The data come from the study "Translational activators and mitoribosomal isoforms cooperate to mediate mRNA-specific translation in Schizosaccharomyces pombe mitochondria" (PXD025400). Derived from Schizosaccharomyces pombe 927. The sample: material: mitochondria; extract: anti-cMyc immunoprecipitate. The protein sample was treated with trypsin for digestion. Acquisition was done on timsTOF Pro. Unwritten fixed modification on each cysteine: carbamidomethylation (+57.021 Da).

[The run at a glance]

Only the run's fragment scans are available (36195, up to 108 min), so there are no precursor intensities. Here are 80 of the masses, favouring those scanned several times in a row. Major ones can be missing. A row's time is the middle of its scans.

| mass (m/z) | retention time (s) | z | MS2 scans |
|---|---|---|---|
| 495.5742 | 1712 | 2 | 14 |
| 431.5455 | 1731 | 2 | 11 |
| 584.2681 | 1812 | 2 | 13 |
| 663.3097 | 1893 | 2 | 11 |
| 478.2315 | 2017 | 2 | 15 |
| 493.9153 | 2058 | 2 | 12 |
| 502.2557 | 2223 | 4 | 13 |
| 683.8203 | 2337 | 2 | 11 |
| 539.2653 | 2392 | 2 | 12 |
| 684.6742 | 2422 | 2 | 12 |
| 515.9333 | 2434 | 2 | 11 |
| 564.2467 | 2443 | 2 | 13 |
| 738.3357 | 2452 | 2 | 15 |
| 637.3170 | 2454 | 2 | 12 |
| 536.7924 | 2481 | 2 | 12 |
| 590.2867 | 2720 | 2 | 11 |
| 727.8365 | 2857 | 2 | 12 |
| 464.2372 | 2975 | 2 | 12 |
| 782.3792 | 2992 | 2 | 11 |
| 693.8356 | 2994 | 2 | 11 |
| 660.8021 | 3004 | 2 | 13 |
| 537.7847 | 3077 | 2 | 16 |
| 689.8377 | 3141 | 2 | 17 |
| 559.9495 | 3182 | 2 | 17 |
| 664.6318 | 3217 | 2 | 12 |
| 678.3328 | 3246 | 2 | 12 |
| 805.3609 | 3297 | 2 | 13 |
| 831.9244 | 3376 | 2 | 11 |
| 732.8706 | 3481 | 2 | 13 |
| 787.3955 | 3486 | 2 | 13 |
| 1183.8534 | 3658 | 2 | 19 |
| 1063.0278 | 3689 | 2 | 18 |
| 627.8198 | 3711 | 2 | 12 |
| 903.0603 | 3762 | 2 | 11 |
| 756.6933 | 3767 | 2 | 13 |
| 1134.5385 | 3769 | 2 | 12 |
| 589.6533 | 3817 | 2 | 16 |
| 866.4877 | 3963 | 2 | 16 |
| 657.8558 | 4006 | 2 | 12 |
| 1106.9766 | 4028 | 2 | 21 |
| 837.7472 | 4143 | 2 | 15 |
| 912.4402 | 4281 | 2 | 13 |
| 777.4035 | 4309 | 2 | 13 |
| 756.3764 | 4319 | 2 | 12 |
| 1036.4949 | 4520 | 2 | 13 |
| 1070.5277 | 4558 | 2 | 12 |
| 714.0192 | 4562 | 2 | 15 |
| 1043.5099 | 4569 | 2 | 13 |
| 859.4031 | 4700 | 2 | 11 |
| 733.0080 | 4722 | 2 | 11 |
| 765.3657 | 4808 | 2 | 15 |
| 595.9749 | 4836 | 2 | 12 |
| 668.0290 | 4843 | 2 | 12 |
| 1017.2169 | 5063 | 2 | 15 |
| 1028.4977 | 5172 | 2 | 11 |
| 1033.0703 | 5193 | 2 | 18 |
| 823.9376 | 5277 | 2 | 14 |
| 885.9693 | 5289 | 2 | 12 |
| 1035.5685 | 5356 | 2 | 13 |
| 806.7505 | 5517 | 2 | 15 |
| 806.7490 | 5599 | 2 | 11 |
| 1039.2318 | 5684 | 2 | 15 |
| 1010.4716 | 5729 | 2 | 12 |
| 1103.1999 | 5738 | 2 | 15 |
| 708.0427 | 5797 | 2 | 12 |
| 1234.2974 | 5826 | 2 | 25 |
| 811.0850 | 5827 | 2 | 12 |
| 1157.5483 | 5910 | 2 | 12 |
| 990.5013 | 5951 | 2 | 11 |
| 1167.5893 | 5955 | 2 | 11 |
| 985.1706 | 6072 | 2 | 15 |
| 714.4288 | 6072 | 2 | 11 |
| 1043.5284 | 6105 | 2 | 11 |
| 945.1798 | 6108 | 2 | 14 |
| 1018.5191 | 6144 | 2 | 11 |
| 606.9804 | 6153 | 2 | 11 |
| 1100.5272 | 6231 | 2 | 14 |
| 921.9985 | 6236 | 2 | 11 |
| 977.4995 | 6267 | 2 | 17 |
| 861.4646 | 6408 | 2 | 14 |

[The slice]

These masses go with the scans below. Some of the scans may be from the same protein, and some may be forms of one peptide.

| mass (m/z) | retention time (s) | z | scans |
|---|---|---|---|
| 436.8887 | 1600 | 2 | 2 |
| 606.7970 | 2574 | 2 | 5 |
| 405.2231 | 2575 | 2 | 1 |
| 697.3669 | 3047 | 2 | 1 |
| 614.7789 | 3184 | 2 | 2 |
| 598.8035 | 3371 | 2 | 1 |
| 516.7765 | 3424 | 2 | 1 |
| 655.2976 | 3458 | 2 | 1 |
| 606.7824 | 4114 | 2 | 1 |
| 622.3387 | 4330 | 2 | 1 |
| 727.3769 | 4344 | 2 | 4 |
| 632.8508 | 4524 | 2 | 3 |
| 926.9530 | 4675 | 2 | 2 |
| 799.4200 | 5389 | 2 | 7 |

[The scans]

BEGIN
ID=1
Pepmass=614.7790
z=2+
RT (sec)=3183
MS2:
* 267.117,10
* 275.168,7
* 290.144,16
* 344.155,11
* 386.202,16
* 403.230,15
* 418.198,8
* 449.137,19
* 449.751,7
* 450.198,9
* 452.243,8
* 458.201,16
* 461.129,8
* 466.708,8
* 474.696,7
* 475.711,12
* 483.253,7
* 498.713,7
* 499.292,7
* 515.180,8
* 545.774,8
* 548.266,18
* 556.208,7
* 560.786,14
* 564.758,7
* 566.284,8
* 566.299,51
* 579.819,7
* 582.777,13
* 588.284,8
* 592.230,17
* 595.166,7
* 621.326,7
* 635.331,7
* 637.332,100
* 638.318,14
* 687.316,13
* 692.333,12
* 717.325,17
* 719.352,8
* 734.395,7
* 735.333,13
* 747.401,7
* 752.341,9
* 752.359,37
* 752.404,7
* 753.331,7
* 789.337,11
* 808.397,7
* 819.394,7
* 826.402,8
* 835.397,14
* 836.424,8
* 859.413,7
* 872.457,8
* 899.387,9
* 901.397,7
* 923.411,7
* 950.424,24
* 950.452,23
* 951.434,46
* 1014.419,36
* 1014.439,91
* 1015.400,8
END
Top candidate: TLDM[Oxidation]DAYLDR - firm
From: Amino-acid acetyltransferase, mitochondrial (arg6, O94330)
Interpreted peaks: {"y2": 290.14, "y3-NH3": 386.20, "y3": 403.23, "y7-CH4SO^2": 418.20, "int DM[Oxidation]DA": 449.14, "y7^2": 450.20, "y8-H2O^2": 498.71, "y4": 566.30, "precursor-CH4SO^2": 582.78, "b5": 592.23, "y5": 637.33, "y6-NH3": 735.33, "y6": 752.36, "y7-CH4SO": 835.40, "y7": 899.39, "y8-CH4SO": 950.42, "y8": 1014.42}

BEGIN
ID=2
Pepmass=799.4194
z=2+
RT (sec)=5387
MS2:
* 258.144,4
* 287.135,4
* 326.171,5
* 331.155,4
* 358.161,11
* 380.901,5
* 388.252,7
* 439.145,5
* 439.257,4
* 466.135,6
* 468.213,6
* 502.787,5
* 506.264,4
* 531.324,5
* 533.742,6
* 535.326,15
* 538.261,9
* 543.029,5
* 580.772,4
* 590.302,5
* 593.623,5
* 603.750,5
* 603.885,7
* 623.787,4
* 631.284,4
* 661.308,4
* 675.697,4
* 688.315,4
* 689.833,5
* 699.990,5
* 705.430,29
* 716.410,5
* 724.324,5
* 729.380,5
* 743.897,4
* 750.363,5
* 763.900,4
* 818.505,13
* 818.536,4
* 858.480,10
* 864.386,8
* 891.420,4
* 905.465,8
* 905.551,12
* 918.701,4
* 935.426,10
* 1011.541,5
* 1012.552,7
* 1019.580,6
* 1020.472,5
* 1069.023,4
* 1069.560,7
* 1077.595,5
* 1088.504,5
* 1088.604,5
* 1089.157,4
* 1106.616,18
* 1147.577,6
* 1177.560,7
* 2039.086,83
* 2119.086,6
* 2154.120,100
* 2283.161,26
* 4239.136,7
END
Top candidate: none found

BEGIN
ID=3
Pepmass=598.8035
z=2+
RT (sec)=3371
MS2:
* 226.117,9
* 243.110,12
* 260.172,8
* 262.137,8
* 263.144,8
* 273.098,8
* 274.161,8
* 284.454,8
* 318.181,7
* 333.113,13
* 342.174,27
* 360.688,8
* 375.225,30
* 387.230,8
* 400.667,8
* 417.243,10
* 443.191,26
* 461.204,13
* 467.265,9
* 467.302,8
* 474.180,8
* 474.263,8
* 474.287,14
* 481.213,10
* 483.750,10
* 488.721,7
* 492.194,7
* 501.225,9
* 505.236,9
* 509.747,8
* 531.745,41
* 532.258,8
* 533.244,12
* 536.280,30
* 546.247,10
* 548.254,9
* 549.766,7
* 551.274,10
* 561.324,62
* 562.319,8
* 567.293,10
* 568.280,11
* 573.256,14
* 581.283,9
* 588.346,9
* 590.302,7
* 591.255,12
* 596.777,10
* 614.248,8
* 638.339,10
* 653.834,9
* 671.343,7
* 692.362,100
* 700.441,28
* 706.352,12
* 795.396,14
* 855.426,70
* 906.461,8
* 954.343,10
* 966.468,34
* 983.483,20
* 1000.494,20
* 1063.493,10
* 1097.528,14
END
Top candidate: VNQYMSVIDK - firm
From: Amino-acid acetyltransferase, mitochondrial (arg6, O94330)
Interpreted peaks: {"y2": 262.14, "b3": 342.17, "y3": 375.23, "y4": 474.29, "int YMSV": 481.21, "b4": 505.24, "y5": 561.32, "y6": 692.36, "y7": 855.43, "y8-NH3": 966.47, "y8": 983.48, "y9": 1097.53}

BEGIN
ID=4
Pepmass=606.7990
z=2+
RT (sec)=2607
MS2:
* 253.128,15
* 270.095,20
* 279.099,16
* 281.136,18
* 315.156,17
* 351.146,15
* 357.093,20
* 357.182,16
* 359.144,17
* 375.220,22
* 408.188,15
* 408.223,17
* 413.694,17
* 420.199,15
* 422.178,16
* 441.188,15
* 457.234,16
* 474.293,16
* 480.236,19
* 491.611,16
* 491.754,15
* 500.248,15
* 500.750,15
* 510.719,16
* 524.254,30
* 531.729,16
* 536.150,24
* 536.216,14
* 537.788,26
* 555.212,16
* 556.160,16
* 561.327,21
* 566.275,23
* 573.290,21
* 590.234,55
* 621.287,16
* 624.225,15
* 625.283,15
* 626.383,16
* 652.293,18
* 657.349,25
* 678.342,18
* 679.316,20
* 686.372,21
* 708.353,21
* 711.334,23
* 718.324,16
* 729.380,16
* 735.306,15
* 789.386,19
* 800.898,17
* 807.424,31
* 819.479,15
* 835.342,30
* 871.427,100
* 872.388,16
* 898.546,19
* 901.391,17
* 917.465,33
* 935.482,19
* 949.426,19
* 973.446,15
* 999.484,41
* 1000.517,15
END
Relative to scan 3, the neutral mass is about 15.99 Da heavier. Recurring here: that scan's y3, y4 and y5. Moved by the same mass: scan 3's y6 to 708.35, y7 to 871.43, y8 to 999.48.
Top candidate: VNQYM[Oxidation]SVIDK - firm
From: Amino-acid acetyltransferase, mitochondrial (arg6, O94330)
Interpreted peaks: {"y3": 375.22, "y4": 474.29, "y8^2": 500.25, "y8^2 M+1": 500.75, "y5": 561.33, "y6": 708.35, "y7-CH4SO": 807.42, "y7": 871.43, "y8-CH4SO": 935.48, "y8": 999.48}

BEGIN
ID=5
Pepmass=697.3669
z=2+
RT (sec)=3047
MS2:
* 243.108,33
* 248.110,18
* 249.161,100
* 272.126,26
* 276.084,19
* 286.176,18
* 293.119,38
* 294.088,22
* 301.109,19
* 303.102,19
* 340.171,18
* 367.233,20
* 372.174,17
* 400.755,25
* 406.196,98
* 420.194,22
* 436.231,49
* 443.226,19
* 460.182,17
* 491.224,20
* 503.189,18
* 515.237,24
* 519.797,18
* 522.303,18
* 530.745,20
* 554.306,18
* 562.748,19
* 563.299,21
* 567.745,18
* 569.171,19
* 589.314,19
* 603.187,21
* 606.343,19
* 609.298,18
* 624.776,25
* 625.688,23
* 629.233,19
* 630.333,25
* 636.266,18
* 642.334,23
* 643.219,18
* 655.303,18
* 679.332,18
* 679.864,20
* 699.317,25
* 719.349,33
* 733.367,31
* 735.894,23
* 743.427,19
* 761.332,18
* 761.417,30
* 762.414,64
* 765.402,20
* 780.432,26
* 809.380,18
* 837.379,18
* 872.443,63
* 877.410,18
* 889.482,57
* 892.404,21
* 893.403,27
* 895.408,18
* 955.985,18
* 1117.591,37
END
Top candidate: IYEVQATGQSIGK - good
From: Poly(A)+ RNA export protein (rae1, P41838)
Interpreted peaks: {"a2": 249.16, "b3": 406.20, "y9-H2O^2": 436.23, "y8": 761.42, "y9-NH3": 872.44, "y9": 889.48, "y11": 1117.59}

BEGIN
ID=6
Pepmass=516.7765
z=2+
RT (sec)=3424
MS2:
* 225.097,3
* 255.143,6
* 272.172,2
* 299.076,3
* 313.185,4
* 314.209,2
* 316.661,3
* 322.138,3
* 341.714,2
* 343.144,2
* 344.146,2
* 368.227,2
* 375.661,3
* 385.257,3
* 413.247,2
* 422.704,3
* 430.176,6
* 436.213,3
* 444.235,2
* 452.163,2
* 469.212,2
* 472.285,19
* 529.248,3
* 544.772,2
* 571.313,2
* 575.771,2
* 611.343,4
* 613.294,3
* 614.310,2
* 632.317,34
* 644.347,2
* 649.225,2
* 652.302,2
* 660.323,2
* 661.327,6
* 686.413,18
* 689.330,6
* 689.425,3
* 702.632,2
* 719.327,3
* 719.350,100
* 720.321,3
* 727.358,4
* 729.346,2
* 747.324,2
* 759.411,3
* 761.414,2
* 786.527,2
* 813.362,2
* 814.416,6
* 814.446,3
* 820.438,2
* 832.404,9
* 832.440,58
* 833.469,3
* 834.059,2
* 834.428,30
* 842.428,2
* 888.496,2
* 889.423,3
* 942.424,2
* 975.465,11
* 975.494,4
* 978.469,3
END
Top candidate: SIISCSLPR - firm
From: Amino-acid acetyltransferase, mitochondrial (arg6, O94330)
Interpreted peaks: {"y2-NH3": 255.14, "y2": 272.17, "b3": 314.21, "y5^2": 316.66, "y3-NH3": 368.23, "y3": 385.26, "y4": 472.29, "y5-H2O": 614.31, "y5": 632.32, "y6": 719.35, "y7-H2O": 814.42, "y7": 832.44}

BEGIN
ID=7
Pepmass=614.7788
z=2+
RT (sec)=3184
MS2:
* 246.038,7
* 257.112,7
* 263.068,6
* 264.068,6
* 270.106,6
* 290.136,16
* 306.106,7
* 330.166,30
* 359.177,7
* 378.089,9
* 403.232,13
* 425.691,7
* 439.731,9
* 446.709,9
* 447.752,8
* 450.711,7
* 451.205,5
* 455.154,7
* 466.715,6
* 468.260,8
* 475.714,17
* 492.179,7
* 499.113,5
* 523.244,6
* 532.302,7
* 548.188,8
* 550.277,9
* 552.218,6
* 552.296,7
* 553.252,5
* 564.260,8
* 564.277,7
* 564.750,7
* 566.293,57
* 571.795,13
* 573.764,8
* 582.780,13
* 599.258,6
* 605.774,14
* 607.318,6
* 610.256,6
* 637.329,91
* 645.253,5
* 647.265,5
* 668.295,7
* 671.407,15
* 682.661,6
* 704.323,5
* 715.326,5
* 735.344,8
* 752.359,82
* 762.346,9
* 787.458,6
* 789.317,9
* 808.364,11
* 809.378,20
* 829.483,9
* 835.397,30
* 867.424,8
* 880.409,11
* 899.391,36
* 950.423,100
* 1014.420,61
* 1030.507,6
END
Same precursor as scan 1 and at about the same time. The peaks in common include scan 1's y3, y4, y5, y6, y7 and y8.
Top candidate: TLDM[Oxidation]DAYLDR - firm
From: Amino-acid acetyltransferase, mitochondrial (arg6, O94330)
Interpreted peaks: {"int DM[Oxidation]": 263.07, "b3": 330.17, "y3": 403.23, "y9^2": 564.26, "y4": 566.29, "precursor-CH4SO^2": 582.78, "precursor-H2O^2": 605.77, "y5": 637.33, "b6-H2O": 645.25, "y6": 752.36, "y7-CH4SO": 835.40, "y7": 899.39, "y8-CH4SO": 950.42, "y8": 1014.42}

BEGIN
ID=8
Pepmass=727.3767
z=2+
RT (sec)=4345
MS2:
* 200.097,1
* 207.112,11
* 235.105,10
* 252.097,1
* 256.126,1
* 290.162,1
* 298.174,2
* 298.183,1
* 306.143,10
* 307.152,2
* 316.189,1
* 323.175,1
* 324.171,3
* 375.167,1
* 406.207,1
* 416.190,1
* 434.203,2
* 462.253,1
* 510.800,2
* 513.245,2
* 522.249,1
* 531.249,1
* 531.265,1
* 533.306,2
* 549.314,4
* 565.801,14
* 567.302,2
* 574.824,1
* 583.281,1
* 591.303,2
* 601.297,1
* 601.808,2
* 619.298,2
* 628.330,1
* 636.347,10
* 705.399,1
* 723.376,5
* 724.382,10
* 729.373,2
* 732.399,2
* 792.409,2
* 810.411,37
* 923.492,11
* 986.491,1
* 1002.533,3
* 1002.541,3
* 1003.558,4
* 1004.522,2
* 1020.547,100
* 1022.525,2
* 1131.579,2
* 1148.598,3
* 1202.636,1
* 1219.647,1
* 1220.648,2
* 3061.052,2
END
Top candidate: SFAQPISSSFLNR - firm
From: Amino-acid acetyltransferase, mitochondrial (arg6, O94330)
Interpreted peaks: {"a2": 207.11, "b2": 235.11, "int PIS": 298.17, "b3": 306.14, "a4": 406.21, "b4-H2O": 416.19, "b4": 434.20, "y8^2": 462.25, "b5-H2O": 513.25, "b5": 531.25, "y4": 549.31, "y10-H2O^2": 565.80, "y11-NH3^2": 601.81, "y5": 636.35, "y6": 723.38, "y7-H2O": 792.41, "y7": 810.41, "y8": 923.49, "y9-H2O": 1002.53, "y9": 1020.55, "y10-NH3": 1131.58, "y10": 1148.60, "y11": 1219.65}

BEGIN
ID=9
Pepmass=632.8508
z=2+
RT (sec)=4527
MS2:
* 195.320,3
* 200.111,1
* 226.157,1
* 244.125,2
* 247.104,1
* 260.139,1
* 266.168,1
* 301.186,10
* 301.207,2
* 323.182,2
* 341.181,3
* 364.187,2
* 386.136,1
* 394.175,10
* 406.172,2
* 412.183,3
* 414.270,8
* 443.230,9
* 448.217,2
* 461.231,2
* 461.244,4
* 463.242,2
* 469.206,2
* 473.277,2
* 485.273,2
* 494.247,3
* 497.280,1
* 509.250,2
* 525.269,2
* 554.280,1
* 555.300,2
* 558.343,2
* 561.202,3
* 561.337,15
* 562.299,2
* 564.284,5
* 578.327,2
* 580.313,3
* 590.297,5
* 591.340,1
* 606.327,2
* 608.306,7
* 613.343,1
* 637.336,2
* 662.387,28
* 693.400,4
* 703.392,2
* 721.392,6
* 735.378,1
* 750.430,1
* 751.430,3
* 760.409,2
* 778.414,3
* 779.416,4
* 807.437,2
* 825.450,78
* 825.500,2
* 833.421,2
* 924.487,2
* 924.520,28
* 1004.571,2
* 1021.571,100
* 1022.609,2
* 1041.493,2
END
Top candidate: SGVPVYTFLGPK - firm
From: Amino-acid acetyltransferase, mitochondrial (arg6, O94330)
Interpreted peaks: {"y2-H2O": 226.16, "b3": 244.13, "y3": 301.19, "y6-NH3^2": 323.18, "b4": 341.18, "int VYT": 364.19, "int YTF-H2O": 394.18, "int YTF": 412.18, "y4": 414.27, "int YTFL": 525.27, "y5": 561.34, "int PVYTF": 608.31, "y6": 662.39, "int PVYTFL": 721.39, "y7-H2O": 807.44, "y7": 825.45, "b8-H2O": 833.42, "y8": 924.52, "y9": 1021.57}

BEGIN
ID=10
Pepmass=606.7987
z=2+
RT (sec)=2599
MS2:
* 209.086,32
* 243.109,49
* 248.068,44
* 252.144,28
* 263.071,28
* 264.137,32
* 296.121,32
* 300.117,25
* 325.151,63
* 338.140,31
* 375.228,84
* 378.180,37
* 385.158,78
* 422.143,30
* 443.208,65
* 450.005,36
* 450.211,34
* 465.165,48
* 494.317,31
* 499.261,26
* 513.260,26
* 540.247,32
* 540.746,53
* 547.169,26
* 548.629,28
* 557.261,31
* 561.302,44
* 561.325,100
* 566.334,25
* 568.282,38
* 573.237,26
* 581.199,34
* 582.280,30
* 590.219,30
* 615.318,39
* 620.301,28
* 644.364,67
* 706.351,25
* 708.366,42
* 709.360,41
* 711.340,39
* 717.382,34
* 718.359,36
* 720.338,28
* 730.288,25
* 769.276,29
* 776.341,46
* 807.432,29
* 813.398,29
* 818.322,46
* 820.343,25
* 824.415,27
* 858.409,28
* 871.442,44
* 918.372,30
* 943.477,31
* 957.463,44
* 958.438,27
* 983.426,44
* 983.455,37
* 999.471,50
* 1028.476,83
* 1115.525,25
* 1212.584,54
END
Same precursor as scan 4 and at about the same time. Recurring here: scan 4's y3, y5, y6 and y8.
Top candidate: VNQYM[Oxidation]SVIDK - good
From: Amino-acid acetyltransferase, mitochondrial (arg6, O94330)
Interpreted peaks: {"b3-NH3": 325.15, "y3": 375.23, "y9^2": 557.26, "y5": 561.33, "y6-CH4SO": 644.36, "y6": 708.37, "y8": 999.47}

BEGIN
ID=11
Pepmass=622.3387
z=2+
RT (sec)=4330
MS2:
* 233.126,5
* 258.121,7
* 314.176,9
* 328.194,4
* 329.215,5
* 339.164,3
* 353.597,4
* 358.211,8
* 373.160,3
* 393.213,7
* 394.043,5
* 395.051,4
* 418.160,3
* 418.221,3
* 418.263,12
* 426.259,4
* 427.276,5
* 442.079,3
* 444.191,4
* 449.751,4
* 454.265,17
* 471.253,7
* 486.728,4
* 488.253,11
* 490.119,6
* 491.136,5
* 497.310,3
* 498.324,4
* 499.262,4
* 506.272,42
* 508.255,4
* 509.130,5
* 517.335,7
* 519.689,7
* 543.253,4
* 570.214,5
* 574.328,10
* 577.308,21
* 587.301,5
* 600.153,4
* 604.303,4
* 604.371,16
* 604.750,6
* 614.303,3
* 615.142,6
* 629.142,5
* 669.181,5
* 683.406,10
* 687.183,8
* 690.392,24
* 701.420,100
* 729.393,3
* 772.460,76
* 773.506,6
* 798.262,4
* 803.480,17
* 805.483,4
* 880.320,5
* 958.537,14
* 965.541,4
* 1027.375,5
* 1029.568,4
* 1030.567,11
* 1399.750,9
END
Top candidate: DVAWAPSVGLTK - firm
From: Protein transport protein sec13 (sec13, O94319)
Interpreted peaks: {"y4": 418.26, "int PSVGL": 454.27, "y9-NH3^2": 471.25, "y5": 517.34, "b5": 543.25, "y6": 604.37, "y7-H2O": 683.41, "y7": 701.42, "y8": 772.46, "y9": 958.54, "y10": 1029.57}

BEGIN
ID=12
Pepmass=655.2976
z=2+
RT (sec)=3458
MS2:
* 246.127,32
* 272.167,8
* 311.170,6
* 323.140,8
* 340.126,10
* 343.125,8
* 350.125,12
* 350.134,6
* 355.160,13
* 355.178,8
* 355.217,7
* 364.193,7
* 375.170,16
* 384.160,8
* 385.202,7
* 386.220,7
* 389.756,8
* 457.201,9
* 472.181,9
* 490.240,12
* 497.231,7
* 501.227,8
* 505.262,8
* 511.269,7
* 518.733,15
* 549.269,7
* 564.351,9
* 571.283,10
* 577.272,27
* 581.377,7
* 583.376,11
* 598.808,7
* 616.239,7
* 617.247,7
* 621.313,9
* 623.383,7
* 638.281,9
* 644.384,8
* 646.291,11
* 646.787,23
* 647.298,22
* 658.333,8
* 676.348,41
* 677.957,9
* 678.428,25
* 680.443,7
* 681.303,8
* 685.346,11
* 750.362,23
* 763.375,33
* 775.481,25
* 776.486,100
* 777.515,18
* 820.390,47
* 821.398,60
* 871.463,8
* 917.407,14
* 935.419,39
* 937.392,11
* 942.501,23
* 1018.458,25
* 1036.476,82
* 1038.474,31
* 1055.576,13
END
Top candidate: CLTDGSVSWER - firm
From: Amino-acid acetyltransferase, mitochondrial (arg6, O94330)
Interpreted peaks: {"a2": 246.13, "b3": 375.17, "b4-H2O": 472.18, "y3": 490.24, "y9^2": 518.73, "y4": 577.27, "b6-H2O": 616.24, "precursor-H2O^2": 646.29, "precursor-NH3^2": 646.79, "y5-H2O": 658.33, "y5": 676.35, "y6": 763.38, "y7": 820.39, "y8-H2O": 917.41, "y8": 935.42, "y9-H2O": 1018.46, "y9": 1036.48}

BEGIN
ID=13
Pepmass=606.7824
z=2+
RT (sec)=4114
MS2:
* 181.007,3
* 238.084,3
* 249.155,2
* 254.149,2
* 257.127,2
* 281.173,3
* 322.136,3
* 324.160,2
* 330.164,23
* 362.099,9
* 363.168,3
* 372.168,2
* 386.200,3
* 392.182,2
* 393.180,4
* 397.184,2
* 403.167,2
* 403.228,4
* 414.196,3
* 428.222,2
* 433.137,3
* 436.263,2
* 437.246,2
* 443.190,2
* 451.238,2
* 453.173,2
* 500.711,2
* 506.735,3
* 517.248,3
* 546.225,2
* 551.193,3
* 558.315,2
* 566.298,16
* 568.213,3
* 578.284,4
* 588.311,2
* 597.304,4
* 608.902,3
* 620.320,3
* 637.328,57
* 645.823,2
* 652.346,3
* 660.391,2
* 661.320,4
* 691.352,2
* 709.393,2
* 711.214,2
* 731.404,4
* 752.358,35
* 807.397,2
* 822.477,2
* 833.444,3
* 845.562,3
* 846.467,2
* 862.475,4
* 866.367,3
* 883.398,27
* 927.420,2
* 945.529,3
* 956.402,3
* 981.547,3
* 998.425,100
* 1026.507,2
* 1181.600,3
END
Relative to scan 7, the neutral mass is about 15.99 Da lighter. Recurring here: that scan's b3, y3, y4, y5 and y6. Moved by the same mass: that scan's y7 to 883.40, y8 to 998.43.
Top candidate: TLDMDAYLDR - firm
From: Amino-acid acetyltransferase, mitochondrial (arg6, O94330)
Interpreted peaks: {"b3": 330.16, "int DMD": 362.10, "y3-NH3": 386.20, "int YLD": 392.18, "y3": 403.23, "int DMDA": 433.14, "b4-H2O": 443.19, "y4": 566.30, "y5": 637.33, "y6": 752.36, "y7-NH3": 866.37, "y7": 883.40, "y8": 998.43}

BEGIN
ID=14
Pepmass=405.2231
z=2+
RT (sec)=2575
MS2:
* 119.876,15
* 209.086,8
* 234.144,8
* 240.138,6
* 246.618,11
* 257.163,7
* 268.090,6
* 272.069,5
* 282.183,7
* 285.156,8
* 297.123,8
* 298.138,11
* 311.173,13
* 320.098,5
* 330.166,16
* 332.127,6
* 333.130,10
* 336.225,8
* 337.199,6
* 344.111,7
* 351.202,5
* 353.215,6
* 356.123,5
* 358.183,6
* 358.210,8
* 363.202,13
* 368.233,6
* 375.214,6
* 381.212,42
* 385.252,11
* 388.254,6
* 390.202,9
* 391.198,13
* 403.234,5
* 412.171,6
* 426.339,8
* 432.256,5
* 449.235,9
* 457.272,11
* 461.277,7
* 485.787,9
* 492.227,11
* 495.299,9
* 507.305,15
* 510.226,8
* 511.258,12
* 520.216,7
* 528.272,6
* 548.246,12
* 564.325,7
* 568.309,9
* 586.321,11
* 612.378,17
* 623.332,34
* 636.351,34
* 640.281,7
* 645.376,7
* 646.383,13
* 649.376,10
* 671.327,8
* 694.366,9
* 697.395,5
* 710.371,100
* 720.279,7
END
Top candidate: VSEIFSK - good
From: Amino-acid acetyltransferase, mitochondrial (arg6, O94330)
Interpreted peaks: {"y2": 234.14, "b3-H2O": 298.14, "int SEI": 330.17, "y3-H2O": 363.20, "y3": 381.21, "int EIF": 390.20, "y5": 623.33, "y6": 710.37}

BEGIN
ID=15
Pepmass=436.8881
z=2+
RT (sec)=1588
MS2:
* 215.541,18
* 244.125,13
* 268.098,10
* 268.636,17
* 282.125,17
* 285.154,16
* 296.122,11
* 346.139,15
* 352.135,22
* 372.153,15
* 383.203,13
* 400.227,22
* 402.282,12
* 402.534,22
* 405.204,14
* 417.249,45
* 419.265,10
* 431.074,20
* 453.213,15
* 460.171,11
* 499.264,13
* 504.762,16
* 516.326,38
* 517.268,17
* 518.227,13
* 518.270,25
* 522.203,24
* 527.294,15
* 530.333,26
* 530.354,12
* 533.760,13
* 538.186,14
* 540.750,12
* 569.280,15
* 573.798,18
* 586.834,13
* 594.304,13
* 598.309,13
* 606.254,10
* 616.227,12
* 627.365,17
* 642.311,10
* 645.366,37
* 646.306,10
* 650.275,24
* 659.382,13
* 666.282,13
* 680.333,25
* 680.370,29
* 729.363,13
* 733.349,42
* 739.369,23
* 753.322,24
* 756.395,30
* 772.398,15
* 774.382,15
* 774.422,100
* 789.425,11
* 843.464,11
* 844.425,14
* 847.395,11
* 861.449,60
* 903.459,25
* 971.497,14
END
Top candidate: none found

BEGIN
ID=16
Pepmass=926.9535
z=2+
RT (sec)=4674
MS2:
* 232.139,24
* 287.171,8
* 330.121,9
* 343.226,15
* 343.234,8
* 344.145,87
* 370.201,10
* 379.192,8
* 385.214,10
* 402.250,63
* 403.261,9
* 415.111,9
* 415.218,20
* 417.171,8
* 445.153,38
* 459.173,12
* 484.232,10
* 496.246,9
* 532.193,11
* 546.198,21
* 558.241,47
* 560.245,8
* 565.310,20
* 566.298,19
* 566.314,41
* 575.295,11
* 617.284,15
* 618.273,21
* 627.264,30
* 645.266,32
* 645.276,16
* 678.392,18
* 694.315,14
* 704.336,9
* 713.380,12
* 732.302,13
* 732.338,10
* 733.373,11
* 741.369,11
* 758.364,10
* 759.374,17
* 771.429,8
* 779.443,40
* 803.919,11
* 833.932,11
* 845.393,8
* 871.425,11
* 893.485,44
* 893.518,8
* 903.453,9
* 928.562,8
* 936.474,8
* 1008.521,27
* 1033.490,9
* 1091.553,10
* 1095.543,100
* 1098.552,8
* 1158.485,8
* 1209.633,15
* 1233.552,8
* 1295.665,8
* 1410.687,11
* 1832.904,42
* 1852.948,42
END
Top candidate: IDDVDSLSDNTLYGIGR - firm
From: Amino-acid acetyltransferase, mitochondrial (arg6, O94330)
Interpreted peaks: {"y2": 232.14, "b3": 344.15, "y4-NH3": 385.21, "y4": 402.25, "int VDSL": 415.22, "y9-NH3^2": 496.25, "b5": 558.24, "y5": 565.31, "b6-H2O": 627.26, "b6": 645.28, "y6": 678.39, "b7": 758.36, "y7": 779.44, "b8": 845.39, "y8": 893.49, "y9": 1008.52, "y10": 1095.54, "b11-NH3": 1158.49, "y12": 1295.67, "y13": 1410.69}

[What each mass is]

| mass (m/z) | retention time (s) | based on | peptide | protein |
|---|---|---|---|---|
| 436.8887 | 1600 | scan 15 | unknown | - |
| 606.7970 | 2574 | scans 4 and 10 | VNQYM[Oxidation]SVIDK | arg6 |
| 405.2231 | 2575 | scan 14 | VSEIFSK | arg6 |
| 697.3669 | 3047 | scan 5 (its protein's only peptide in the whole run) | IYEVQATGQSIGK | rae1 (rests on one peptide) |
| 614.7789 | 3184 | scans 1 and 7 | TLDM[Oxidation]DAYLDR | arg6 |
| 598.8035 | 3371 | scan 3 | VNQYMSVIDK | arg6 |
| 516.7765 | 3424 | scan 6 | SIISCSLPR | arg6 |
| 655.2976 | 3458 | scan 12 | CLTDGSVSWER | arg6 |
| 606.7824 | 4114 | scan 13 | TLDMDAYLDR | arg6 |
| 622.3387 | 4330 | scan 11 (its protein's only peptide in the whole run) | DVAWAPSVGLTK | sec13 (rests on one peptide) |
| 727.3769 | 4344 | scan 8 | SFAQPISSSFLNR | arg6 |
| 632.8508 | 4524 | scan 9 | SGVPVYTFLGPK | arg6 |
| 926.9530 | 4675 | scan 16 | IDDVDSLSDNTLYGIGR | arg6 |
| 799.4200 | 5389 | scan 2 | unknown | - |

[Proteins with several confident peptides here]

- Scans 1, 3, 4, 6, 7, 8, 9, 10, 12, 13, 14 and 16: 8 peptides of Amino-acid acetyltransferase, mitochondrial (arg6, O94330). These scans cover residues 42-54, 60-76, 134-140, 308-316, 329-351, 363-372 and 484-493 of its 500 residues.